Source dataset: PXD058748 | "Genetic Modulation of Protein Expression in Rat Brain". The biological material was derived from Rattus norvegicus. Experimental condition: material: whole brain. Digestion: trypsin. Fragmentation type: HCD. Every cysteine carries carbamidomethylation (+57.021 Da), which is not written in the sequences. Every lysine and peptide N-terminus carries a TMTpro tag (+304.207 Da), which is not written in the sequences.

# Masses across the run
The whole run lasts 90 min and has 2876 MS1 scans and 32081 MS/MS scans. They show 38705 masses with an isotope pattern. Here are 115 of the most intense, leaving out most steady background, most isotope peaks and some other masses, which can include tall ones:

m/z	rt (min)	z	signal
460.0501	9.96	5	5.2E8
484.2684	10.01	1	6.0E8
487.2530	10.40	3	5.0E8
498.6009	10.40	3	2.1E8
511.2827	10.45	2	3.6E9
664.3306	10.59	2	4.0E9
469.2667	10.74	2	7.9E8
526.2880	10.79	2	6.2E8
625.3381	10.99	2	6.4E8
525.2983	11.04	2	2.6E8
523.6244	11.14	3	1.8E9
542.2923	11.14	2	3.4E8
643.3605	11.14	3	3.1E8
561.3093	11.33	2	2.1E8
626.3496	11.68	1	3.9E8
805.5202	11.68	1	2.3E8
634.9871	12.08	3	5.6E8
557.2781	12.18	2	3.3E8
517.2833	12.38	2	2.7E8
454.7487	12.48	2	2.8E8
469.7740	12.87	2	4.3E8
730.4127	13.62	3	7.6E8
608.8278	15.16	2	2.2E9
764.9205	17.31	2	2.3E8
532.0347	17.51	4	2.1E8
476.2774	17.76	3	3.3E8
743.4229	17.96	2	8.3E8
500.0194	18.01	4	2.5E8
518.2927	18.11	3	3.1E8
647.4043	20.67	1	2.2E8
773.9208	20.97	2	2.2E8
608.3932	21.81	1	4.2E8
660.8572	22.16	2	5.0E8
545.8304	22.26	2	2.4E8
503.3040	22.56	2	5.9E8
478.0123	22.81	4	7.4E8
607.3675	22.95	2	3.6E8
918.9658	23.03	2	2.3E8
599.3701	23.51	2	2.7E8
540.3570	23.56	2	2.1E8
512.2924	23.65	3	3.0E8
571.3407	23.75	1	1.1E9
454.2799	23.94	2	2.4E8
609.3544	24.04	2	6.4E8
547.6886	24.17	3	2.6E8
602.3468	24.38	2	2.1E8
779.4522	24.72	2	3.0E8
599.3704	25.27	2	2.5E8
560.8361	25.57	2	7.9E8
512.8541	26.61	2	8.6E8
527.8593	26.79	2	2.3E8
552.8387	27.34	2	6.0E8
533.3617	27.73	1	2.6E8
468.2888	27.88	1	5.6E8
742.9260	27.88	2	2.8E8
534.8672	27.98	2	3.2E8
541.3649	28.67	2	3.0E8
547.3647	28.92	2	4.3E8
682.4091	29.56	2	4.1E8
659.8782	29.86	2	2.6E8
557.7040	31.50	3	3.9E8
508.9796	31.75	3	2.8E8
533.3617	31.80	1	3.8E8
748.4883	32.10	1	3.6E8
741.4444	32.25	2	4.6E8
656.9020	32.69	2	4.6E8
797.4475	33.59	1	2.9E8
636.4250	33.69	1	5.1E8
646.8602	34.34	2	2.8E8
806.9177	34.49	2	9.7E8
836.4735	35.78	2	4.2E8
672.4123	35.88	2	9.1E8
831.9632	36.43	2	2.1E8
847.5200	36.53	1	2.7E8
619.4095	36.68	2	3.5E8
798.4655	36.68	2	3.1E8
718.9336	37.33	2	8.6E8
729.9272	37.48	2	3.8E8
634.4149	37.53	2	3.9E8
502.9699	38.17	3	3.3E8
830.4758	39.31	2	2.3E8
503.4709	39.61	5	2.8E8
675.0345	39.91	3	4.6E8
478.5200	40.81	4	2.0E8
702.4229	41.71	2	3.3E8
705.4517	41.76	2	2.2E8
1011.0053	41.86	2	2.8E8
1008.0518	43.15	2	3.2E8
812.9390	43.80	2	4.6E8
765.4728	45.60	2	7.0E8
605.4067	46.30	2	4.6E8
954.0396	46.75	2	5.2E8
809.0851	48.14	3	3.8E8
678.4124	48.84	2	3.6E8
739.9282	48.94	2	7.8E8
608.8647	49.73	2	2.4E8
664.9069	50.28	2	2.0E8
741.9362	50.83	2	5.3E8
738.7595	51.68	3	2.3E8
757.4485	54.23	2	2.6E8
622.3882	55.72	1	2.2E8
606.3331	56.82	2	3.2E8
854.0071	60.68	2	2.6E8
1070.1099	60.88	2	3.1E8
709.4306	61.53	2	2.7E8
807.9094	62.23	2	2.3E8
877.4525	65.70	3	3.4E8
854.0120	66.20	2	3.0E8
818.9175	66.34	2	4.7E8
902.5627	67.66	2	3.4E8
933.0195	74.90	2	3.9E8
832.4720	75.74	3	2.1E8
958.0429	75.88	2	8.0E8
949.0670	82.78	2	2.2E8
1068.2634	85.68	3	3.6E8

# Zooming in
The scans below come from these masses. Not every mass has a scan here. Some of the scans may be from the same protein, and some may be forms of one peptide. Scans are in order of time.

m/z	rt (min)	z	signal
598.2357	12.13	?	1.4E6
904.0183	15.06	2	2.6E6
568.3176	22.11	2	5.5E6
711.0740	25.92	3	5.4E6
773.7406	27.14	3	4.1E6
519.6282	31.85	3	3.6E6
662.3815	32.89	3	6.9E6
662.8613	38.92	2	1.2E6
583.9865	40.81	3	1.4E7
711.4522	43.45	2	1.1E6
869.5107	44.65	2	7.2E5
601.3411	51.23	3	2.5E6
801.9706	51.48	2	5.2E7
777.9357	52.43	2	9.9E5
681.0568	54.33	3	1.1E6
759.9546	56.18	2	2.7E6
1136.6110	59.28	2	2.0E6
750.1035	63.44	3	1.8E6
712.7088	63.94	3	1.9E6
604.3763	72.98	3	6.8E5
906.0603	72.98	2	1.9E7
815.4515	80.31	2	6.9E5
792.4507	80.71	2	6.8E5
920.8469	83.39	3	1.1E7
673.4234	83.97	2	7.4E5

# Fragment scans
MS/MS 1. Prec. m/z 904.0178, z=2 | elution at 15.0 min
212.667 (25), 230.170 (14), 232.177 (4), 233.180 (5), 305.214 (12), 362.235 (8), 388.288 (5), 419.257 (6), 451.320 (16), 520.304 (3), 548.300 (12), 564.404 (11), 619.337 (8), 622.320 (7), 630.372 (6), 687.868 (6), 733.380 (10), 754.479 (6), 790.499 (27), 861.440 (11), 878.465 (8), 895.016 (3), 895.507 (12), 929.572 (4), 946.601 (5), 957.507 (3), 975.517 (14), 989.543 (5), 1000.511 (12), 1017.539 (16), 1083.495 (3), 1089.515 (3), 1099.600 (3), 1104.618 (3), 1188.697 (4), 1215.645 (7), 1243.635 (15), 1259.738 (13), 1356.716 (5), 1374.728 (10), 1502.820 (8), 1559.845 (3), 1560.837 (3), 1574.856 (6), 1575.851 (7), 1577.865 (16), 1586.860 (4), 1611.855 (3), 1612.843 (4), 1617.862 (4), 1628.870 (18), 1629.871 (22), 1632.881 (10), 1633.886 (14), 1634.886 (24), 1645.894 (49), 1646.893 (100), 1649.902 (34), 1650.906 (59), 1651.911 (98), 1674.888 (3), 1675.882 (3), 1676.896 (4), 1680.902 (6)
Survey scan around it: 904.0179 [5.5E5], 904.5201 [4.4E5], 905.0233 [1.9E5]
Plausible peptides:
1. GGEANQRPELK, confident
Assignments: 305.21 [whole tag]; 362.24 [b1]; 419.26 [b2]; 451.32 [y1]; 520.30 [a3]; 548.30 [b3]; 564.40 [y2]; 619.34 [b4]; 622.32 [b9^2]; 630.37 [y8^2]; 733.38 [b5]; 790.50 [y4]; 861.44 [b6]; 895.02 [parent-H2O^2]; 895.51 [parent-NH3^2]; 929.57 [y5-NH3]; 946.60 [y5]; 989.54 [a7]; 1000.51 [b7-NH3]; 1017.54 [b7]; 1188.70 [y7]; 1215.65 [a9]; 1243.64 [b9]; 1259.74 [y8]; 1356.72 [b10]

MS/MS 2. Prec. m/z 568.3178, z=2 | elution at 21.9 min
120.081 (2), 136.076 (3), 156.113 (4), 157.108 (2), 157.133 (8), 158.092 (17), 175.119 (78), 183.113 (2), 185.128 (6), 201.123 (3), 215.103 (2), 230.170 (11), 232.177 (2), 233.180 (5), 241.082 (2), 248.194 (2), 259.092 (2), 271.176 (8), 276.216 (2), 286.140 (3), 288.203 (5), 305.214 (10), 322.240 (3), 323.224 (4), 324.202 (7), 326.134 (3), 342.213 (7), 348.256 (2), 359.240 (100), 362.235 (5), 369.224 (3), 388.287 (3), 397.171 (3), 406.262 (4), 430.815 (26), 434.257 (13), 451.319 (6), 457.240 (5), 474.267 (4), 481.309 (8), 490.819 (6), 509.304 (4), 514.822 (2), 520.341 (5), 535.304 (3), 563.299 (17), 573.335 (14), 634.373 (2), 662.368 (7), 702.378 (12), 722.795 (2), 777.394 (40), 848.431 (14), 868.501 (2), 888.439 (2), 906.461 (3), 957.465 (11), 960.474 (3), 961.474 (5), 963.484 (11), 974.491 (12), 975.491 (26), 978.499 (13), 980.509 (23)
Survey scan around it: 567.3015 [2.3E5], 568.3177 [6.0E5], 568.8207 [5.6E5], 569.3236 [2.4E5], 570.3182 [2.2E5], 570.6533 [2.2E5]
Plausible peptides:
1. EEVDALR, fairly confident
Assignments: 157.11 [y1-H2O]; 157.13 [int AL-CO]; 158.09 [y1-NH3]; 175.12 [y1]; 185.13 [int AL]; 215.10 [int VD]; 271.18 [y2-NH3]; 286.14 [int VDA]; 288.20 [y2]; 305.21 [whole tag]; 342.21 [y3-NH3]; 359.24 [y3]; 406.26 [a1]; 434.26 [b1]; 457.24 [y4-NH3]; 474.27 [y4]; 535.30 [a2]; 563.30 [b2]; 573.34 [y5]; 634.37 [a3]; 662.37 [b3]; 702.38 [y6]; 777.39 [b4]; 848.43 [b5]

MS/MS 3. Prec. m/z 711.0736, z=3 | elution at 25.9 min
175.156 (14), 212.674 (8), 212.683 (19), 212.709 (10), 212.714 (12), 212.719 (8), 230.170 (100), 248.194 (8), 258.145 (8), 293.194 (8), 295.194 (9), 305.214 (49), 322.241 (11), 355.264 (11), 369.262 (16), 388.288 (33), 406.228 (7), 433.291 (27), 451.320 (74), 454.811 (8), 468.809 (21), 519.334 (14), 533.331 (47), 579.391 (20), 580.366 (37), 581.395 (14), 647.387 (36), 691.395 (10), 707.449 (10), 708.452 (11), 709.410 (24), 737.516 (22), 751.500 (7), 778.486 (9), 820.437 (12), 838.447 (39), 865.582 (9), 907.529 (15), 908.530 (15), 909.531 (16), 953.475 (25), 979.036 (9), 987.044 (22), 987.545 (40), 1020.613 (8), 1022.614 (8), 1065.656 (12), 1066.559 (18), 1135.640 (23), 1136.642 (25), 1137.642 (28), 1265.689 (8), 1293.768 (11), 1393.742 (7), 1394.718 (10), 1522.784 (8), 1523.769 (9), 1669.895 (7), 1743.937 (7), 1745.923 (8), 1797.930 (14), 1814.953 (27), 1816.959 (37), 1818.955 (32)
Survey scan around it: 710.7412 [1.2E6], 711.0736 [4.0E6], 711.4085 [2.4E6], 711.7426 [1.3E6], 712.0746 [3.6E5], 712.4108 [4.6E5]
Plausible peptides:
1. KQAELDEEEK, confident
Assignments: 305.21 [whole tag]; 369.26 [b1^2]; 433.29 [b2^2]; 451.32 [y1]; 468.81 [b3^2]; 533.33 [b4^2]; 580.37 [y2]; 647.39 [b6^2]; 691.40 [y3-H2O]; 709.41 [y3]; 737.52 [b1]; 820.44 [y4-H2O]; 838.45 [y4]; 865.58 [b2]; 953.48 [y5]; 1065.66 [b4]; 1066.56 [y6]; 1293.77 [b6]

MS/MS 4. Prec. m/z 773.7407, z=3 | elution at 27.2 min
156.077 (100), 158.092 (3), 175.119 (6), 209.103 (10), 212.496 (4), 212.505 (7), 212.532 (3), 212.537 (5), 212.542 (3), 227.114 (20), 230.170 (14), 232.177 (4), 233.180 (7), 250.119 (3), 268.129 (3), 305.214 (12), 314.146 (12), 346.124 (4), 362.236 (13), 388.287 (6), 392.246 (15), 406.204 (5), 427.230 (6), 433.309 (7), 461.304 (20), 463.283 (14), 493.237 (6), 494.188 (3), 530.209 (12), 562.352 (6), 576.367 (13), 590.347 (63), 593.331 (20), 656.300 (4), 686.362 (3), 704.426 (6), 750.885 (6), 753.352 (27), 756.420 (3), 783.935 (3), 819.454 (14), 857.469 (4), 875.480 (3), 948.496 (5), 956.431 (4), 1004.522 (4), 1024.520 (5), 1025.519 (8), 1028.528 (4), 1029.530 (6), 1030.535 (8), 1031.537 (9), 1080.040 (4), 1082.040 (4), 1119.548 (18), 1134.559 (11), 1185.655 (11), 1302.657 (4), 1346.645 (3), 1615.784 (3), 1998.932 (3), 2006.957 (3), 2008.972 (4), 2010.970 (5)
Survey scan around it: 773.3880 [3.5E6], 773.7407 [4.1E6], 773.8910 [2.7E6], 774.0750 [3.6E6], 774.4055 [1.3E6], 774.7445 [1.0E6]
Plausible peptides:
1. SALQDEADKPYSSGSR, confident
Assignments: 158.09 [y1-NH3]; 175.12 [y1]; 305.21 [whole tag]; 392.25 [b1]; 406.20 [y4]; 463.28 [b2]; 493.24 [y5]; 576.37 [b3]; 593.33 [y8^2]; 656.30 [y6]; 686.36 [y10^2]; 704.43 [b4]; 750.89 [y11^2]; 753.35 [y7]; 783.94 [b9^2]; 819.45 [b5]; 948.50 [b6]; 1029.53 [b14^2]; 1134.56 [b8]; 1185.66 [y8]; 1615.78 [y12]

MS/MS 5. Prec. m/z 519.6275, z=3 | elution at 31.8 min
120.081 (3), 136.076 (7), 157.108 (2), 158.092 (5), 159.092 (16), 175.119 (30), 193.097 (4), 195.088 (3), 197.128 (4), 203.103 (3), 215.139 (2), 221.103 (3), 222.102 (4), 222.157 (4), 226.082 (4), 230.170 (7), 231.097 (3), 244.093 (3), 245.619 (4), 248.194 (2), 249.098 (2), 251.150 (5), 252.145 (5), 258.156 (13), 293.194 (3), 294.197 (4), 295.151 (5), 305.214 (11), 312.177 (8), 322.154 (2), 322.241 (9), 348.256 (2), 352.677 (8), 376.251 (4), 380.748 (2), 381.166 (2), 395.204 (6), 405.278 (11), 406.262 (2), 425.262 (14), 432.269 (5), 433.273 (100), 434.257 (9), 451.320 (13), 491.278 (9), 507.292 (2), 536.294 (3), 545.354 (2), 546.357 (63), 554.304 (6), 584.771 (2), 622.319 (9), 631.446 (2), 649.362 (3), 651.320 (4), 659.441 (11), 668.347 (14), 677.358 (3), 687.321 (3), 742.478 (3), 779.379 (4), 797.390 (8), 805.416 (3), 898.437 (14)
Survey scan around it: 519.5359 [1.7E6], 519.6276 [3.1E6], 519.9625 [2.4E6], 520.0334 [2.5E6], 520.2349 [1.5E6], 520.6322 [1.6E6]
Plausible peptides:
1. QLLTENELHR, confident
Assignments: 157.11 [y1-H2O]; 158.09 [y1-NH3]; 175.12 [y1]; 197.13 [int LT-H2O]; 203.10 [int TE-CO]; 215.14 [int LT]; 226.08 [int EN-H2O]; 231.10 [int TE]; 244.09 [int EN]; 251.15 [int LH]; 295.15 [y2-NH3]; 305.21 [whole tag]; 312.18 [y2]; 405.28 [a1]; 425.26 [y3]; 433.27 [b1]; 536.29 [y4-H2O]; 546.36 [b2]; 554.30 [y4]; 631.45 [a3]; 651.32 [y5-NH3]; 659.44 [b3]; 668.35 [y5]; 742.48 [b4-H2O]; 779.38 [y6-H2O]; 797.39 [y6]; 898.44 [y7]

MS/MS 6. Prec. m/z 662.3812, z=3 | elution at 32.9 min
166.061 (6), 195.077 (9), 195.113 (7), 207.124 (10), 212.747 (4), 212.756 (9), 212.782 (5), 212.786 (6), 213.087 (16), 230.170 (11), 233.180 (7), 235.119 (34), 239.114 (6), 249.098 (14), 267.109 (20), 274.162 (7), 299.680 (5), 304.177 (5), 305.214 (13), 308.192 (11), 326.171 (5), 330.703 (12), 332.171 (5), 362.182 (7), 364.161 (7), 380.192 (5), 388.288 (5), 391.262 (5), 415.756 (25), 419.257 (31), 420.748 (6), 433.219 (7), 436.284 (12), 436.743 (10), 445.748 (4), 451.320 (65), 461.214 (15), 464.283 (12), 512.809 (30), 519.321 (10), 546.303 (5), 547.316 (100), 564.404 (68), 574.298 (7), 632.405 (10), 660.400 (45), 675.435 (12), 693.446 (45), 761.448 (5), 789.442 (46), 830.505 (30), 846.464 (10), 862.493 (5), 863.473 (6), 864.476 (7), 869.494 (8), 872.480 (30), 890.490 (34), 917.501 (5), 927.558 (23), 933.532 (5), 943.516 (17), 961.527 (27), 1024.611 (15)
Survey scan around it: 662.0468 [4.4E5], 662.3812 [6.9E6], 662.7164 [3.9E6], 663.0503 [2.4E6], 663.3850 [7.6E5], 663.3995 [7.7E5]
Plausible peptides:
1. NQLETAPPHELK, confident
Assignments: 195.11 [int PP]; 207.12 [int PH-CO]; 235.12 [int PH]; 239.11 [int HE-CO]; 249.10 [int HE-H2O]; 267.11 [int HE]; 305.21 [whole tag]; 332.17 [int PPH]; 362.18 [int HEL-H2O]; 364.16 [int PHE]; 380.19 [int HEL]; 391.26 [a1]; 415.76 [y4^2]; 419.26 [b1]; 451.32 [y1]; 461.21 [int PPHE]; 464.28 [y5^2]; 512.81 [y6^2]; 519.32 [a2]; 547.32 [b2]; 564.40 [y2]; 574.30 [int PPHEL]; 632.41 [a3]; 660.40 [b3]; 675.44 [y3-H2O]; 693.45 [y3]; 761.45 [a4]; 789.44 [b4]; 830.51 [y4]; 862.49 [a5]; 872.48 [b5-H2O]; 890.49 [b5]; 927.56 [y5]; 933.53 [a6]; 943.52 [b6-H2O]; 961.53 [b6]; 1024.61 [y6]

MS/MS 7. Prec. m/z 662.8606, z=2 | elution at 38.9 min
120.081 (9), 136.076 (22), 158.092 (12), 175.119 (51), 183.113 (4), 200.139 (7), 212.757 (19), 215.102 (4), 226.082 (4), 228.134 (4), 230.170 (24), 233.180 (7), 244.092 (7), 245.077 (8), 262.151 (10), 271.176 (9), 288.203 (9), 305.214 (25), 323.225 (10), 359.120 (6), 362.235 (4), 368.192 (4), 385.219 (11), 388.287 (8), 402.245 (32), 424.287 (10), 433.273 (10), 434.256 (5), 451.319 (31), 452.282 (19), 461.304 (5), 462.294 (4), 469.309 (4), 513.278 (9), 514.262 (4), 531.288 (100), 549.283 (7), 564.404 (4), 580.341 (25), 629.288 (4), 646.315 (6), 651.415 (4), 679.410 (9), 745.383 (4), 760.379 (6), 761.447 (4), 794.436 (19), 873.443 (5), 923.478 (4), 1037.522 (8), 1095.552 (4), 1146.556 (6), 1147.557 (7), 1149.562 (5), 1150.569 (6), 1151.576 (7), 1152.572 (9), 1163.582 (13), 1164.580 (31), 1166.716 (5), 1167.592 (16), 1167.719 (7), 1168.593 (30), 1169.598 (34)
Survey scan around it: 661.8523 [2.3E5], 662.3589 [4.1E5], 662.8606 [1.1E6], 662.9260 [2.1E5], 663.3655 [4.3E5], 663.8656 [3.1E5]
Plausible peptides:
1. FQVDENIR, confident
Assignments: 120.08 [imm(F)]; 158.09 [y1-NH3]; 175.12 [y1]; 200.14 [int QV-CO]; 215.10 [int VD]; 226.08 [int EN-H2O]; 228.13 [int QV]; 244.09 [int EN]; 245.08 [int DE]; 271.18 [y2-NH3]; 288.20 [y2]; 305.21 [whole tag]; 359.12 [int DEN]; 385.22 [y3-NH3]; 402.25 [y3]; 424.29 [a1]; 452.28 [b1]; 513.28 [y4-H2O]; 514.26 [y4-NH3]; 531.29 [y4]; 580.34 [b2]; 629.29 [y5-NH3]; 646.32 [y5]; 651.42 [a3]; 679.41 [b3]; 745.38 [y6]; 794.44 [b4]; 873.44 [y7]; 923.48 [b5]; 1037.52 [b6]

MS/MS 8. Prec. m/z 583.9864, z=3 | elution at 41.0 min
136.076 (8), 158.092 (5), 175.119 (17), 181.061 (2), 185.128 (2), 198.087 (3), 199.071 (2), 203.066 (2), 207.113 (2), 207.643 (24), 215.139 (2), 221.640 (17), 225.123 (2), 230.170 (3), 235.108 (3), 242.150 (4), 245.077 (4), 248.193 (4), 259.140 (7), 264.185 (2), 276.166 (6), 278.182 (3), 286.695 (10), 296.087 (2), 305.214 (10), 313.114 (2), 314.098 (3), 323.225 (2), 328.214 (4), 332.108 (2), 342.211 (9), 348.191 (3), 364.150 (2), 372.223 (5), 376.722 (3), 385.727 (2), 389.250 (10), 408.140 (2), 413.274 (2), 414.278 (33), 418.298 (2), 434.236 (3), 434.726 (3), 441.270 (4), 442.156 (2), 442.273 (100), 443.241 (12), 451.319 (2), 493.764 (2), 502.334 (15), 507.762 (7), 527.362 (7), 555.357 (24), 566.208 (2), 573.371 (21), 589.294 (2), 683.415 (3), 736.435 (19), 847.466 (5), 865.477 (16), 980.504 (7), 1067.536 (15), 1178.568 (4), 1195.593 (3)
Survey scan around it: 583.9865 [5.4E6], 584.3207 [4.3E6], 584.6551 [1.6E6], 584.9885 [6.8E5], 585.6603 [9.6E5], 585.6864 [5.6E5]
Plausible peptides:
1. HLQSDEYALLTR, confident
Assignments: 136.08 [imm(Y)]; 158.09 [y1-NH3]; 175.12 [y1]; 185.13 [int AL]; 203.07 [int SD]; 207.11 [int YA-CO]; 215.14 [int LT]; 221.64 [b1^2]; 235.11 [int YA]; 242.15 [int LQ]; 245.08 [int DE]; 259.14 [y2-NH3]; 276.17 [y2]; 278.18 [b2^2]; 305.21 [whole tag]; 314.10 [int SDE-H2O]; 332.11 [int SDE]; 342.21 [b3^2]; 348.19 [int YAL]; 364.15 [int EYA]; 372.22 [y3-NH3]; 376.72 [b4-H2O^2]; 385.73 [b4^2]; 389.25 [y3]; 408.14 [int DEY]; 414.28 [a1]; 434.24 [b5-H2O^2]; 434.73 [b5-NH3^2]; 442.27 [b1]; 443.24 [b5^2]; 502.33 [y4]; 507.76 [b6^2]; 527.36 [a2]; 555.36 [b2]; 573.37 [y5]; 589.29 [b7^2]; 683.42 [b3]; 736.44 [y6]; 847.47 [y7-H2O]; 865.48 [y7]; 980.50 [y8]; 1067.54 [y9]; 1178.57 [y10-NH3]; 1195.59 [y10]

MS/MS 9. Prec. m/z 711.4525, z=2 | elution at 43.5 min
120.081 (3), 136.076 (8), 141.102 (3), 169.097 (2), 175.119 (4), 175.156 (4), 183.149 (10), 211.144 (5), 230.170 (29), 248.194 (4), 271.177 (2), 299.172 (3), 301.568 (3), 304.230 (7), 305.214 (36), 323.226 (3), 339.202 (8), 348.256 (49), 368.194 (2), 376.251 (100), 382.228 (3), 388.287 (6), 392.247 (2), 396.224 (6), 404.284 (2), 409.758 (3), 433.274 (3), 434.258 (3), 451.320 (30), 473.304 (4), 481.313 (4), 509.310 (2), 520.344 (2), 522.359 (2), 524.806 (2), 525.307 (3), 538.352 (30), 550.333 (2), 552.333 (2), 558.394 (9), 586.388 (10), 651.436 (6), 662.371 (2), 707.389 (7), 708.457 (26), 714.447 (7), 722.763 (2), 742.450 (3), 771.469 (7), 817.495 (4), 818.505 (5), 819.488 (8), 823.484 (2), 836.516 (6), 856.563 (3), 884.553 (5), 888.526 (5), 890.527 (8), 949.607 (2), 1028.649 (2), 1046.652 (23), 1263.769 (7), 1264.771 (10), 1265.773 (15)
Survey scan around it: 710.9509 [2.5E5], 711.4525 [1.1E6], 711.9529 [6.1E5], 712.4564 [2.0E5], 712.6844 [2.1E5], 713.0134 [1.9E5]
Plausible peptides:
1. APIQGLSK, confident
Assignments: 183.15 [int PI-CO]; 211.14 [int PI]; 299.17 [int IQG]; 305.21 [whole tag]; 339.20 [int PIQ]; 348.26 [a1]; 376.25 [b1]; 396.22 [int PIQG]; 409.76 [y5-H2O^2]; 451.32 [y1]; 473.30 [b2]; 509.31 [int PIQGL]; 520.34 [y2-H2O]; 538.35 [y2]; 558.39 [a3]; 586.39 [b3]; 651.44 [y3]; 708.46 [y4]; 714.45 [b4]; 771.47 [b5]; 818.51 [y5-H2O]; 819.49 [y5-NH3]; 836.52 [y5]; 856.56 [a6]; 884.55 [b6]; 949.61 [y6]; 1028.65 [y7-H2O]; 1046.65 [y7]

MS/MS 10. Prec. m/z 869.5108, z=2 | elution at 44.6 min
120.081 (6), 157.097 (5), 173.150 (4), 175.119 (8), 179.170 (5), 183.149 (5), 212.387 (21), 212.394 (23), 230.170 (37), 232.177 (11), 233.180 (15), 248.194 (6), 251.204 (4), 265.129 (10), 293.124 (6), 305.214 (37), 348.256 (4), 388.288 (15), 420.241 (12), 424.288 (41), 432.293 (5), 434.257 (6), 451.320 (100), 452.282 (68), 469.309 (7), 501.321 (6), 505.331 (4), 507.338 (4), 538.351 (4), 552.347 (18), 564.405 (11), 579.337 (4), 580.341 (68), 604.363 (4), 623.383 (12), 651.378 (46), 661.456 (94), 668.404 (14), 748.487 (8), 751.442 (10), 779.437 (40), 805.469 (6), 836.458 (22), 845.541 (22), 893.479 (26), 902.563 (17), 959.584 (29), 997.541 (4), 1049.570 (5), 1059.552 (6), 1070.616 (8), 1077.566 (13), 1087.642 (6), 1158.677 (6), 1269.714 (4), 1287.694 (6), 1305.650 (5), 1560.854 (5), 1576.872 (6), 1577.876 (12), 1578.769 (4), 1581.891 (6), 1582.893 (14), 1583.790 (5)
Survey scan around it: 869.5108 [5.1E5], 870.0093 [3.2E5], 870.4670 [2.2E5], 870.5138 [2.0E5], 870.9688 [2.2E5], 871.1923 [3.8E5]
Plausible peptides:
1. FQAQGGPSPLK, confident
Assignments: 120.08 [imm(F)]; 305.21 [whole tag]; 424.29 [a1]; 451.32 [y1]; 452.28 [b1]; 552.35 [a2]; 564.41 [y2]; 580.34 [b2]; 623.38 [a3]; 651.38 [b3]; 661.46 [y3]; 748.49 [y4]; 751.44 [a4]; 779.44 [b4]; 836.46 [b5]; 845.54 [y5]; 893.48 [b6]; 902.56 [y6]; 959.58 [y7]; 1049.57 [a8]; 1059.55 [b8-H2O]; 1070.62 [y8-NH3]; 1077.57 [b8]; 1087.64 [y8]; 1158.68 [y9]; 1287.69 [b10]

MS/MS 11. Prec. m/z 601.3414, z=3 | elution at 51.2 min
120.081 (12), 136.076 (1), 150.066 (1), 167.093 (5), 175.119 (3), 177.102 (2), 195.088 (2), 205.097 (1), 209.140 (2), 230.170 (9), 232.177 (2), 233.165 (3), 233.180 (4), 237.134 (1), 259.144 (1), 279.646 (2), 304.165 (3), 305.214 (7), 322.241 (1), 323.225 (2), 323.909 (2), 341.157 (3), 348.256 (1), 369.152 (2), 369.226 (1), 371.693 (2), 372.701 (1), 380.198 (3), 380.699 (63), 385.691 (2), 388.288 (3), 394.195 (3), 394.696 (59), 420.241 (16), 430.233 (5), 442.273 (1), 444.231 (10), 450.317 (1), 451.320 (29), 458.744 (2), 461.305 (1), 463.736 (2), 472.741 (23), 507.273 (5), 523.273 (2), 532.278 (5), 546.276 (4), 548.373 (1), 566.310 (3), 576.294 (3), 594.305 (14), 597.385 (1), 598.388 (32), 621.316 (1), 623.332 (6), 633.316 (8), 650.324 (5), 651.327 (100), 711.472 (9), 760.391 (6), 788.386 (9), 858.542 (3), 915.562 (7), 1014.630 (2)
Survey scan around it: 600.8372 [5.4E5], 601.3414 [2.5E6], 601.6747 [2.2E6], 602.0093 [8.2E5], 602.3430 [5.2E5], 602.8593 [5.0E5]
Plausible peptides:
1. DSSGHVGFIFK, confident
Assignments: 120.08 [imm(F)]; 167.09 [int GH-CO]; 177.10 [int GF-CO]; 195.09 [int GH]; 205.10 [int GF]; 209.14 [int HV-CO]; 237.13 [int HV]; 304.17 [int VGF]; 305.21 [whole tag]; 369.15 [int SSGH]; 385.69 [b5-H2O^2]; 394.70 [b5^2]; 420.24 [b1]; 444.23 [b6^2]; 451.32 [y1]; 463.74 [b7-H2O^2]; 472.74 [b7^2]; 507.27 [b2]; 546.28 [b8^2]; 566.31 [a3]; 576.29 [b3-H2O]; 594.31 [b3]; 598.39 [y2]; 623.33 [a4]; 633.32 [b4-H2O]; 651.33 [b4]; 711.47 [y3]; 760.39 [a5]; 788.39 [b5]; 858.54 [y4]; 915.56 [y5]; 1014.63 [y6]

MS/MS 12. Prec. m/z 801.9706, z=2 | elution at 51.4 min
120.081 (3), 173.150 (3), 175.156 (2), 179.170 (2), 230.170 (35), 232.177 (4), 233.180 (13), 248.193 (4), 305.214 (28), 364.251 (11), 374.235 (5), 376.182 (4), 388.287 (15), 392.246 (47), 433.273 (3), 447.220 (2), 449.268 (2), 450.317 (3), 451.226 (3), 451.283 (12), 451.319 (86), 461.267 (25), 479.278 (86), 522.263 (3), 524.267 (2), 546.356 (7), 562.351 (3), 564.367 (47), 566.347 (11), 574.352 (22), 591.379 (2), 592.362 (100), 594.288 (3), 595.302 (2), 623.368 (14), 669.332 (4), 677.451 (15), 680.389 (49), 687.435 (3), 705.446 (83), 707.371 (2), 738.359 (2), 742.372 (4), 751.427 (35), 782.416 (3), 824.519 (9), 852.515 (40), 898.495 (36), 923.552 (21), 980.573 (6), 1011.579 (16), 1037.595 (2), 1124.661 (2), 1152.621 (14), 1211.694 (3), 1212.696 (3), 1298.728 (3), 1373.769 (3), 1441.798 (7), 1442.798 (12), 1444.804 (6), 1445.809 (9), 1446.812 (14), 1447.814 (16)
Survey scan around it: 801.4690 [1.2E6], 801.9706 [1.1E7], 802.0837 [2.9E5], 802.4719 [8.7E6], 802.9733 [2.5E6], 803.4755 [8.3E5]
Plausible peptides:
1. SSIIFAGGDK, confident
Assignments: 120.08 [imm(F)]; 305.21 [whole tag]; 364.25 [a1]; 392.25 [b1]; 451.28 [a2]; 451.32 [y1]; 461.27 [b2-H2O]; 479.28 [b2]; 564.37 [a3]; 566.35 [y2]; 574.35 [b3-H2O]; 592.36 [b3]; 623.37 [y3]; 677.45 [a4]; 680.39 [y4]; 687.44 [b4-H2O]; 705.45 [b4]; 751.43 [y5]; 824.52 [a5]; 852.52 [b5]; 898.50 [y6]; 923.55 [b6]; 980.57 [b7]; 1011.58 [y7]; 1037.60 [b8]; 1124.66 [y8]; 1152.62 [b9]; 1211.69 [y9]; 1212.70 [y9 13C]

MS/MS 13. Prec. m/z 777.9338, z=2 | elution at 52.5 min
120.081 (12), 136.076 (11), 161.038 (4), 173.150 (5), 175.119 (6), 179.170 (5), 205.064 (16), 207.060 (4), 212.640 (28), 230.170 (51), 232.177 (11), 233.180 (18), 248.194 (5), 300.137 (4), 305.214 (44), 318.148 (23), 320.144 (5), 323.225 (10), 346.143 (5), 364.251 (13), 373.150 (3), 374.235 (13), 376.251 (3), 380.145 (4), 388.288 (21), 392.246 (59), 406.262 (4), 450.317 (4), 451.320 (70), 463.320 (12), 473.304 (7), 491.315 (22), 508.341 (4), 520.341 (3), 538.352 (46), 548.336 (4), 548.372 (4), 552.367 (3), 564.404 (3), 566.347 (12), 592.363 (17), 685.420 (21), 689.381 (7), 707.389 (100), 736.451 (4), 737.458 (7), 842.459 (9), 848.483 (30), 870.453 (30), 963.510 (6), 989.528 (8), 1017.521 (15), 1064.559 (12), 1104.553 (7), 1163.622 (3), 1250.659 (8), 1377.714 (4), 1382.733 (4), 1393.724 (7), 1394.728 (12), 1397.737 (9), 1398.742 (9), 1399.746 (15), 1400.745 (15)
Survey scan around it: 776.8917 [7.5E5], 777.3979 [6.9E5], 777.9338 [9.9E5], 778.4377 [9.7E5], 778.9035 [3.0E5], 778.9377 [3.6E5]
Plausible peptides:
1. SVTDYFSK, confident
Assignments: 120.08 [imm(F)]; 136.08 [imm(Y)]; 305.21 [whole tag]; 364.25 [a1]; 380.15 [int TDY]; 392.25 [b1]; 451.32 [y1]; 463.32 [a2]; 473.30 [b2-H2O]; 491.32 [b2]; 520.34 [y2-H2O]; 538.35 [y2]; 592.36 [b3]; 685.42 [y3]; 689.38 [b4-H2O]; 707.39 [b4]; 842.46 [a5]; 848.48 [y4]; 870.45 [b5]; 963.51 [y5]; 989.53 [a6]; 1017.52 [b6]; 1064.56 [y6]; 1104.55 [b7]; 1163.62 [y7]

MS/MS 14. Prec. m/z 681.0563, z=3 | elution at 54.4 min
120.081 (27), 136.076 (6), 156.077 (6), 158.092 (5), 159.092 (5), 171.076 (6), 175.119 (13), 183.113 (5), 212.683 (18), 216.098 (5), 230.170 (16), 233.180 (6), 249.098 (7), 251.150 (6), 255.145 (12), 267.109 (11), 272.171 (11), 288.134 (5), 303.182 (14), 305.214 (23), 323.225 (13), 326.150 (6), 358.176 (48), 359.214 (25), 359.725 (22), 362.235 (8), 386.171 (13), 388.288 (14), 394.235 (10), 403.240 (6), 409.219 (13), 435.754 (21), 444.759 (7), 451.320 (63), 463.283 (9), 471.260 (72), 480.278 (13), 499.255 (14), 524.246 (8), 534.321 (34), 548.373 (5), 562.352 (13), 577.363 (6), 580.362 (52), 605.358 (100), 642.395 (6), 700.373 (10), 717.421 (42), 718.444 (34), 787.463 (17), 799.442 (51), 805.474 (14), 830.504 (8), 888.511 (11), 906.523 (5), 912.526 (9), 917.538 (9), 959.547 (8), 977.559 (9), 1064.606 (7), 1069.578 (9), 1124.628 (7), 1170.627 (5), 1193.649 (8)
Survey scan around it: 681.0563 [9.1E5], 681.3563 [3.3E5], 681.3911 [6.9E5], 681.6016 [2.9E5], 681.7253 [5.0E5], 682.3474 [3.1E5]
Plausible peptides:
1. GTAALSTAFSLHEK, confident
Assignments: 120.08 [imm(F)]; 249.10 [int HE-H2O]; 251.15 [int LH]; 267.11 [int HE]; 305.21 [whole tag]; 359.21 [y3^2]; 362.24 [b1]; 451.32 [y1]; 463.28 [b2]; 534.32 [b3]; 562.35 [y2-H2O]; 577.36 [a4]; 580.36 [y2]; 605.36 [b4]; 717.42 [y3]; 718.44 [b5]; 787.46 [b6-H2O]; 805.47 [b6]; 830.50 [y4]; 888.51 [b7-H2O]; 906.52 [b7]; 917.54 [y5]; 959.55 [b8-H2O]; 977.56 [b8]; 1064.61 [y6]; 1124.63 [b9]; 1193.65 [b10-H2O]

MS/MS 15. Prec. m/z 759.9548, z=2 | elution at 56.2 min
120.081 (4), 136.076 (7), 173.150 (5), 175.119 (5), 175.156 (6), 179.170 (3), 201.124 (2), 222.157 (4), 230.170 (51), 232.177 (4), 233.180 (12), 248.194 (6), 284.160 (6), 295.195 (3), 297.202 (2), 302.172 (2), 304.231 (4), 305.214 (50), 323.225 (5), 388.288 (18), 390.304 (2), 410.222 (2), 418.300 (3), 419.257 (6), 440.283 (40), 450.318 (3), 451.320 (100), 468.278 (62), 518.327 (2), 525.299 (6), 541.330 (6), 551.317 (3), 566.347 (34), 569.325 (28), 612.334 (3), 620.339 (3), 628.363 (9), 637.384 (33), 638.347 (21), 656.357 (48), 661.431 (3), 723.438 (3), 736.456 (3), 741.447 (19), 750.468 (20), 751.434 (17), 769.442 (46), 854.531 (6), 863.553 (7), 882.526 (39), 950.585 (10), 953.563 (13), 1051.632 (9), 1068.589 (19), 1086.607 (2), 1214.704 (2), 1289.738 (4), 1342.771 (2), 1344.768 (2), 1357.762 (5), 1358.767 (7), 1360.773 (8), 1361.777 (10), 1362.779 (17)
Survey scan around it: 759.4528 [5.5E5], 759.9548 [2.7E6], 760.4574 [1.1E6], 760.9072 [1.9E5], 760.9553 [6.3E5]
Plausible peptides:
1. YTSLLADK, confident
Assignments: 136.08 [imm(Y)]; 201.12 [int SL]; 284.16 [int TSL-H2O]; 302.17 [int TSL]; 305.21 [whole tag]; 440.28 [a1]; 451.32 [y1]; 468.28 [b1]; 541.33 [a2]; 551.32 [b2-H2O]; 566.35 [y2]; 569.33 [b2]; 628.36 [a3]; 637.38 [y3]; 638.35 [b3-H2O]; 656.36 [b3]; 741.45 [a4]; 750.47 [y4]; 769.44 [b4]; 854.53 [a5]; 863.55 [y5]; 882.53 [b5]; 950.59 [y6]; 953.56 [b6]; 1051.63 [y7]; 1068.59 [b7]

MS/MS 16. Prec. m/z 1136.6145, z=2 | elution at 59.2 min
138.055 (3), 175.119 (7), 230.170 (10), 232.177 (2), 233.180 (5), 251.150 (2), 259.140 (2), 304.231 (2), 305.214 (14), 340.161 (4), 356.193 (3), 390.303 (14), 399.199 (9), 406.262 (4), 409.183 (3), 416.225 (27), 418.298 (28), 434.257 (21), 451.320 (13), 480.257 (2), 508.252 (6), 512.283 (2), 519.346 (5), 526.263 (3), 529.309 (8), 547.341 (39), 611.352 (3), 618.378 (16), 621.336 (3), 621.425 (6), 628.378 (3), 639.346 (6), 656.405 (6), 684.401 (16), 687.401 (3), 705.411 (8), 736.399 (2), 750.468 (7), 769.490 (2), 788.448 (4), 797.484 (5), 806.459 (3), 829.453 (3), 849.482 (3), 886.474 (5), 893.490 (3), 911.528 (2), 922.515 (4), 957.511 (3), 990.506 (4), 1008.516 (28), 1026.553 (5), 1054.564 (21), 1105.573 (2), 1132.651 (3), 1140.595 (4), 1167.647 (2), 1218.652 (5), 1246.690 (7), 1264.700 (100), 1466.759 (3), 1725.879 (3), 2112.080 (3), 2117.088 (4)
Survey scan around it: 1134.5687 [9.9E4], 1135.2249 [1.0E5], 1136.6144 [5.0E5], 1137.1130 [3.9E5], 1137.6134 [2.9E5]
Plausible peptides:
1. LEASTSDPLPAGGGSVLPGSR, fairly confident
Assignments: 175.12 [y1]; 305.21 [whole tag]; 340.16 [int PAGGG]; 390.30 [a1]; 399.20 [y4-NH3]; 416.23 [y4]; 418.30 [b1]; 512.28 [y5-NH3]; 519.35 [a2]; 529.31 [y5]; 547.34 [b2]; 611.35 [y6-NH3]; 618.38 [b3]; 628.38 [y6]; 687.40 [b4-H2O]; 705.41 [b4]; 788.45 [b5-H2O]; 806.46 [b5]; 829.45 [y9]; 886.47 [y10]; 893.49 [b6]; 957.51 [y11]; 990.51 [b7-H2O]; 1008.52 [b7]; 1054.56 [y12]; 1105.57 [b8]; 1167.65 [y13]; 1218.65 [b9]; 1246.69 [y14-H2O]; 1264.70 [y14]; 1466.76 [y16]; 1725.88 [y19]

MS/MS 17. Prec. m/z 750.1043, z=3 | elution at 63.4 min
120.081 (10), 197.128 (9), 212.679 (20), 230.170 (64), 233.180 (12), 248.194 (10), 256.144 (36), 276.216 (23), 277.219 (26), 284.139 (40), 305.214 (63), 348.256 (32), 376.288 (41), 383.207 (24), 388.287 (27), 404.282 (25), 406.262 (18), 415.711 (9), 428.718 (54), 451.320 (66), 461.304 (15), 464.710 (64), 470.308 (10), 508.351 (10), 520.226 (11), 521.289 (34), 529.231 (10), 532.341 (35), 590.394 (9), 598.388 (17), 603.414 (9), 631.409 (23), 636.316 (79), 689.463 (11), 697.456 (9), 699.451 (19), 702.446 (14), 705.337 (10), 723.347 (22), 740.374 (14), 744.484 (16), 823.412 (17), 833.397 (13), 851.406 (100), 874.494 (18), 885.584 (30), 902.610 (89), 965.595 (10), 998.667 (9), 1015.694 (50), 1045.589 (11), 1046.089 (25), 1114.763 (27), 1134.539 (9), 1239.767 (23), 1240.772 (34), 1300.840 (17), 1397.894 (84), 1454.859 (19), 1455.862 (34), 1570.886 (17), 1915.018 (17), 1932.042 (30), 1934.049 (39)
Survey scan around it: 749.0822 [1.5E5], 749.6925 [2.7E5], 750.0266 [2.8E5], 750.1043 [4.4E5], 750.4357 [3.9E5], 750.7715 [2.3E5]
Plausible peptides:
1. TDDSQPWVLPVVRK, confident
Assignments: 305.21 [whole tag]; 383.21 [int PWV]; 406.26 [b1]; 451.32 [y1]; 508.35 [y6^2]; 521.29 [b2]; 590.39 [y2-NH3]; 636.32 [b3]; 689.46 [y3-NH3]; 699.45 [y9^2]; 705.34 [b4-H2O]; 723.35 [b4]; 823.41 [a5]; 833.40 [b5-H2O]; 851.41 [b5]; 885.58 [y5-NH3]; 902.61 [y5]; 998.67 [y6-NH3]; 1015.69 [y6]; 1114.76 [y7]; 1134.54 [b7]; 1300.84 [y8]; 1397.89 [y9]

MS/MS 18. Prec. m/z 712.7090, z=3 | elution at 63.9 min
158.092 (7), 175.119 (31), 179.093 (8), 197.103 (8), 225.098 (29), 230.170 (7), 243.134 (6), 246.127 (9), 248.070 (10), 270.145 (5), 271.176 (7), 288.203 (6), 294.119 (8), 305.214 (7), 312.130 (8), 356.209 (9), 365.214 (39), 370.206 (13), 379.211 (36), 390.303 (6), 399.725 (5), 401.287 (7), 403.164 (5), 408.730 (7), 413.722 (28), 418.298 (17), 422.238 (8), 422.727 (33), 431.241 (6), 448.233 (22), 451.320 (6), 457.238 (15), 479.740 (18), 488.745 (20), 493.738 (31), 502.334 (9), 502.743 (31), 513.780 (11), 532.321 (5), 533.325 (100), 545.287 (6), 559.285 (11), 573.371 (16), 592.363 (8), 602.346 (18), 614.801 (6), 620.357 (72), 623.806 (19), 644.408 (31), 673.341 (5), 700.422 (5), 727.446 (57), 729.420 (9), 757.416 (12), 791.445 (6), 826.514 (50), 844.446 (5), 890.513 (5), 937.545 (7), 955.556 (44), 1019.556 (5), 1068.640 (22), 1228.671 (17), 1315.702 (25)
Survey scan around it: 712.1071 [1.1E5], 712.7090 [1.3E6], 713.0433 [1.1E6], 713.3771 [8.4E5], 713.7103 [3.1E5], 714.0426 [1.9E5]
Plausible peptides:
1. LDSHSCLEVM[+15.9949]AATLLR, confident
Assignments: 158.09 [y1-NH3]; 175.12 [y1]; 197.10 [int SH-CO]; 225.10 [int SH]; 243.13 [int LE]; 248.07 [int SC]; 271.18 [y2-NH3]; 288.20 [y2]; 294.12 [int SHS-H2O]; 305.21 [whole tag]; 312.13 [int SHS]; 370.21 [b4-H2O^2]; 379.21 [b4^2]; 390.30 [a1]; 401.29 [y3]; 403.16 [int CLE]; 413.72 [b5-H2O^2]; 418.30 [b1]; 422.73 [b5^2]; 493.74 [b6-H2O^2]; 502.33 [y4]; 502.74 [b6^2]; 533.33 [b2]; 559.29 [b7^2]; 573.37 [y5]; 592.36 [a3]; 602.35 [b3-H2O]; 614.80 [b8-H2O^2]; 620.36 [b3]; 623.81 [b8^2]; 644.41 [y6]; 673.34 [b9^2]; 727.45 [y7-CH4SO]; 729.42 [a4]; 757.42 [b4]; 791.45 [y7]; 826.51 [y8-CH4SO]; 844.45 [b5]; 890.51 [y8]; 955.56 [y9-CH4SO]; 1019.56 [y9]; 1068.64 [y10-CH4SO]; 1228.67 [y11-CH4SO]; 1315.70 [y12-CH4SO]

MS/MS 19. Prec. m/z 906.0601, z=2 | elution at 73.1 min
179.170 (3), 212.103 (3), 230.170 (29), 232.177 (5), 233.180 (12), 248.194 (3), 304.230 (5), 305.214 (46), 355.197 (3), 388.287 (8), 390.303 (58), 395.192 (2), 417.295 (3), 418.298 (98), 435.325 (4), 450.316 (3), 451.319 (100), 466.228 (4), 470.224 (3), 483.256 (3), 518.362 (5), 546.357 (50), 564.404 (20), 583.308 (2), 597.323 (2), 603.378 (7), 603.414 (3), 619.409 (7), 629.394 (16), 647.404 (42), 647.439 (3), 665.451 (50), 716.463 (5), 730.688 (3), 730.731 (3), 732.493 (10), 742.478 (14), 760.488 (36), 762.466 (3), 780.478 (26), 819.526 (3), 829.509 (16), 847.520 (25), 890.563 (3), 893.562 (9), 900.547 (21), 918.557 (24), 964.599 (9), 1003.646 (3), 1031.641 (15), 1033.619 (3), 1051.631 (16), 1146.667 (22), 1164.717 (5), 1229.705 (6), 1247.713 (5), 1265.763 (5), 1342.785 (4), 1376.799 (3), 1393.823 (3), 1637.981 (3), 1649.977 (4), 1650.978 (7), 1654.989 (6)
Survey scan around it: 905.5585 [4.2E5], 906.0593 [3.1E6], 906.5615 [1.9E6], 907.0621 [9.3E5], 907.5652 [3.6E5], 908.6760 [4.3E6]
Plausible peptides:
1. IQTLSAIDTIK, confident
Assignments: 305.21 [whole tag]; 390.30 [a1]; 418.30 [b1]; 451.32 [y1]; 518.36 [a2]; 546.36 [b2]; 564.40 [y2]; 619.41 [a3]; 629.39 [b3-H2O]; 647.40 [b3]; 647.44 [y3-H2O]; 665.45 [y3]; 732.49 [a4]; 742.48 [b4-H2O]; 760.49 [b4]; 762.47 [y4-H2O]; 780.48 [y4]; 819.53 [a5]; 829.51 [b5-H2O]; 847.52 [b5]; 890.56 [a6]; 893.56 [y5]; 900.55 [b6-H2O]; 918.56 [b6]; 964.60 [y6]; 1003.65 [a7]; 1031.64 [b7]; 1033.62 [y7-H2O]; 1051.63 [y7]; 1146.67 [b8]; 1164.72 [y8]; 1229.71 [b9-H2O]; 1247.71 [b9]; 1265.76 [y9]; 1342.79 [b10-H2O]; 1376.80 [y10-NH3]; 1393.82 [y10]

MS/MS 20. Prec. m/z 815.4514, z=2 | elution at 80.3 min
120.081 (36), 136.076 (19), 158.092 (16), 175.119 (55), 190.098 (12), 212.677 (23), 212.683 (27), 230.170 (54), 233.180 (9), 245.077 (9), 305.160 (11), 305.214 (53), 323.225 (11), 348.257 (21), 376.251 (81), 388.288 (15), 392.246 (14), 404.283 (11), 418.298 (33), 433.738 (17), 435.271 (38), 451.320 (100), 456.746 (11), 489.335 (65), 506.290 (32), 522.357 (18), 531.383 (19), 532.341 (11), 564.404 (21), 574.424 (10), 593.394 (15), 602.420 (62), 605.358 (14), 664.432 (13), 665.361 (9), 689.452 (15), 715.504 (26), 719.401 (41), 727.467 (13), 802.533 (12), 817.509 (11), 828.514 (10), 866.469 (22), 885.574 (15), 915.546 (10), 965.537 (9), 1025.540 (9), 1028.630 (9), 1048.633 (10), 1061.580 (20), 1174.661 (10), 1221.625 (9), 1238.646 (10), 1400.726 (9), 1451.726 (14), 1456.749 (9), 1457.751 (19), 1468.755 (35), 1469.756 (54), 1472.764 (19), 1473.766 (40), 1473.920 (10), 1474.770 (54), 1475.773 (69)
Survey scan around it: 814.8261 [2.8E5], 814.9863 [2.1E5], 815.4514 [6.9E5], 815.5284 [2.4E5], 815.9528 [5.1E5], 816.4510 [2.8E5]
Plausible peptides:
1. SNVNFVTEIFR, confident
Assignments: 120.08 [imm(F)]; 158.09 [y1-NH3]; 175.12 [y1]; 305.16 [y2-NH3]; 305.21 [whole tag]; 392.25 [b1]; 435.27 [y3]; 506.29 [b2]; 605.36 [b3]; 665.36 [y5]; 719.40 [b4]; 866.47 [b5]; 965.54 [b6]; 1025.54 [y8]; 1221.63 [y10-NH3]; 1238.65 [y10]

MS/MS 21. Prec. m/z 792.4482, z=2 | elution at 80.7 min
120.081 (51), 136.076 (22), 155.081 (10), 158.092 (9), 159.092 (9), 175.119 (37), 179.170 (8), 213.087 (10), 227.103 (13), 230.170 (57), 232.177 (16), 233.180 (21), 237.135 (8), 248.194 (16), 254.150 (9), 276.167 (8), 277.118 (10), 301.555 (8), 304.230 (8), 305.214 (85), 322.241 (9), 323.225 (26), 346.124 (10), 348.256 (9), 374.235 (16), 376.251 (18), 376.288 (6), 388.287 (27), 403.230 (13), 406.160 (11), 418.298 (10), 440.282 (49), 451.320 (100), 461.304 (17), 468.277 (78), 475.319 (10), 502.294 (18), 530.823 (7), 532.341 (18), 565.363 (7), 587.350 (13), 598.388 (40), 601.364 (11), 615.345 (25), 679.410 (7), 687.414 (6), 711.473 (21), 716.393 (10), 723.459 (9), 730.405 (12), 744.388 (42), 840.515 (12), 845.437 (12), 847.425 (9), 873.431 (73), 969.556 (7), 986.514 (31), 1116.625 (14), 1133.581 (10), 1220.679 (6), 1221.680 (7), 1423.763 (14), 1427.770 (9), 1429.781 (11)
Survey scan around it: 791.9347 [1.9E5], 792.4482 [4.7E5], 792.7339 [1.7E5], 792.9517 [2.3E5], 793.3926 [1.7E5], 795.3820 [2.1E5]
Plausible peptides:
1. YFEELFK, confident
Assignments: 120.08 [imm(F)]; 136.08 [imm(Y)]; 277.12 [int FE]; 305.21 [whole tag]; 406.16 [int FEE]; 440.28 [a1]; 451.32 [y1]; 468.28 [b1]; 587.35 [a2]; 598.39 [y2]; 615.35 [b2]; 711.47 [y3]; 716.39 [a3]; 744.39 [b3]; 840.52 [y4]; 845.44 [a4]; 873.43 [b4]; 969.56 [y5]; 986.51 [b5]; 1116.63 [y6]; 1133.58 [b6]

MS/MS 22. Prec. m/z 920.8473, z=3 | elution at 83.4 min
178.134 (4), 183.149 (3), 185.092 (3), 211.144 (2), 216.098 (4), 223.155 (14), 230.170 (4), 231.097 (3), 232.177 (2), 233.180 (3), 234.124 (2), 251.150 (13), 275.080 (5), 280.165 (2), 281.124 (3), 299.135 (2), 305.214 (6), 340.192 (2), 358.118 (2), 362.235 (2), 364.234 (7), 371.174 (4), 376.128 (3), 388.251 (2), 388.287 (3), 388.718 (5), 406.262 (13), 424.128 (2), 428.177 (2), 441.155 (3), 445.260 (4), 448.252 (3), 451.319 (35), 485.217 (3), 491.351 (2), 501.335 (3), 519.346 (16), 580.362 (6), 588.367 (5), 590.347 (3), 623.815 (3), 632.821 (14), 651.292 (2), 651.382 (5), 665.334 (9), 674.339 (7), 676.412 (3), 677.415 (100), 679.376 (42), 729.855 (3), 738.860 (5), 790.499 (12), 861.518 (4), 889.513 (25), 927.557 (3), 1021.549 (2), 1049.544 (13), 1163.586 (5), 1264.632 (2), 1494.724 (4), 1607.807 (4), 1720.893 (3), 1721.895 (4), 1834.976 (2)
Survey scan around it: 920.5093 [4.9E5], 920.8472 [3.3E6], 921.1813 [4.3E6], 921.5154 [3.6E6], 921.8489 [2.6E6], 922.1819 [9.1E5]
Plausible peptides:
1. TICPLCNTTELLLHIPEK, confident
Assignments: 183.15 [int PL-CO]; 211.14 [int PL]; 216.10 [int NT]; 223.16 [int LH-CO]; 231.10 [int TE]; 251.15 [int LH]; 275.08 [int CN]; 305.21 [whole tag]; 358.12 [int CNT-H2O]; 364.23 [int LLH]; 371.17 [int ICP]; 376.13 [int CNT]; 406.26 [b1]; 451.32 [y1]; 485.22 [int PLCN]; 491.35 [a2]; 501.34 [b2-H2O]; 519.35 [b2]; 580.36 [y2]; 651.38 [a3]; 677.42 [y3]; 679.38 [b3]; 790.50 [y4]; 861.52 [a5]; 889.51 [b5]; 927.56 [y5]; 1021.55 [a6]; 1049.54 [b6]; 1163.59 [b7]; 1264.63 [b8]; 1494.72 [b10]; 1607.81 [b11]; 1720.89 [b12]; 1721.90 [b12 13C]

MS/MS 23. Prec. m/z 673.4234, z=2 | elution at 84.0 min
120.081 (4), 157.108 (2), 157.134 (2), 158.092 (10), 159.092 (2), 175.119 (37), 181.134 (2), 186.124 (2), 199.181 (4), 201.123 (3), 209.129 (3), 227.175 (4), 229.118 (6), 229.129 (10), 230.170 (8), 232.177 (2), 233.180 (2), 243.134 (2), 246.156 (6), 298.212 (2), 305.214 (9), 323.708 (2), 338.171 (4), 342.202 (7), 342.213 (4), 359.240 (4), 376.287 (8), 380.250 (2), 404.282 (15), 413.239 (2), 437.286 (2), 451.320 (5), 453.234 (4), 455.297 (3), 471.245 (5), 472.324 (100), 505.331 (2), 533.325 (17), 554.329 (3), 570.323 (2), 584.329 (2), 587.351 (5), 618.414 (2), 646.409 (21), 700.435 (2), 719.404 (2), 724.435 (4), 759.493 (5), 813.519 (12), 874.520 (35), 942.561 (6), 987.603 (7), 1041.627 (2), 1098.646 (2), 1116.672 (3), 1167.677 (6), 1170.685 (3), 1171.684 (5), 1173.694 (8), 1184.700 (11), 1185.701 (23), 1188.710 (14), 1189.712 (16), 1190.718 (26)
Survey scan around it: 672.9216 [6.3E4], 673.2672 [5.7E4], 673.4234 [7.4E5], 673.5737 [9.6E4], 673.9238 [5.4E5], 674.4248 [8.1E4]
Plausible peptides:
1. VELIDLLAR, confident
Assignments: 157.11 [y1-H2O]; 158.09 [y1-NH3]; 175.12 [y1]; 199.18 [int LI-CO]; 201.12 [int ID-CO]; 227.18 [int LI]; 229.12 [int ID]; 229.13 [y2-NH3]; 243.13 [int EL]; 246.16 [y2]; 298.21 [int LLA]; 305.21 [whole tag]; 342.20 [int LID]; 342.21 [y3-NH3]; 359.24 [y3]; 376.29 [a1]; 404.28 [b1]; 413.24 [int DLLA]; 455.30 [y4-NH3]; 471.25 [int ELID]; 472.32 [y4]; 505.33 [a2]; 533.33 [b2]; 570.32 [y5-NH3]; 587.35 [y5]; 618.41 [a3]; 646.41 [b3]; 700.44 [y6]; 759.49 [b4]; 813.52 [y7]; 874.52 [b5]; 942.56 [y8]; 987.60 [b6]

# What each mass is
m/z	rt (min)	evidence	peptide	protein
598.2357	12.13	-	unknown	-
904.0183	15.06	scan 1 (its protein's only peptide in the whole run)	GGEANQRPELK	Dag1 (rests on one peptide)
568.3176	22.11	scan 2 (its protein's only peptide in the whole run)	EEVDALR	Mad1l1 (rests on one peptide)
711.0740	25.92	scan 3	KQAELDEEEK	Pclo (or a close relative)
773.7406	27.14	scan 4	SALQDEADKPYSSGSR	Pclo
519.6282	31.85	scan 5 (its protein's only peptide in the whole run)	QLLTENELHR	Hexim1 (rests on one peptide)
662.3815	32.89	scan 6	NQLETAPPHELK	Usp24
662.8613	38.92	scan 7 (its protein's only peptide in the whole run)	FQVDENIR	Itfg2 (rests on one peptide)
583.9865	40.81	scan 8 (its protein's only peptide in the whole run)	HLQSDEYALLTR	Sv2c (rests on one peptide)
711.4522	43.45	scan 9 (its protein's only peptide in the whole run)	APIQGLSK	Cfap418 (rests on one peptide)
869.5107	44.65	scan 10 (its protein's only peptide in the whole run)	FQAQGGPSPLK	Adgrg1 (rests on one peptide)
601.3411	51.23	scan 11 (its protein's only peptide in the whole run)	DSSGHVGFIFK	Sdcbp (rests on one peptide)
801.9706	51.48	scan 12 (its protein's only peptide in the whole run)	SSIIFAGGDK	Negr1 (rests on one peptide)
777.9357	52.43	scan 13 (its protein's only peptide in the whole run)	SVTDYFSK	Frmpd4 (rests on one peptide)
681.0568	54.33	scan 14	GTAALSTAFSLHEK	a variant or close relative of Pclo
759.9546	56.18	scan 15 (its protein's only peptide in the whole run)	YTSLLADK	Nlgn3 (rests on one peptide)
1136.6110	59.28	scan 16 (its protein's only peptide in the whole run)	LEASTSDPLPAGGGSVLPGSR	RCG57798, isoform CRA_a (A6JHL9) (rests on one peptide)
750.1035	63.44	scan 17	TDDSQPWVLPVVRK	Got1
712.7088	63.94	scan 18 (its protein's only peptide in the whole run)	LDSHSCLEVM[+15.9949]AATLLR	Rnpep (rests on one peptide)
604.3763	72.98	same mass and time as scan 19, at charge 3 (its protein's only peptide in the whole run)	IQTLSAIDTIK	Lgalsl (rests on one peptide)
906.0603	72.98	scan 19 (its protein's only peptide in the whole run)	IQTLSAIDTIK	Lgalsl (rests on one peptide)
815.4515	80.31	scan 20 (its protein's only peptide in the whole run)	SNVNFVTEIFR	Ralgapa1 (rests on one peptide)
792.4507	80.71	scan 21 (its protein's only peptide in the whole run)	YFEELFK	Klhl11 (rests on one peptide)
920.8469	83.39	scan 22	TICPLCNTTELLLHIPEK	Pclo
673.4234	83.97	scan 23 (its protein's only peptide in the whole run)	VELIDLLAR	Fry (rests on one peptide)

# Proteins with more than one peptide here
- Scans 3, 4, 14 and 22: 4 peptides of Protein piccolo (Pclo, Q9JKS6) or of its close relatives.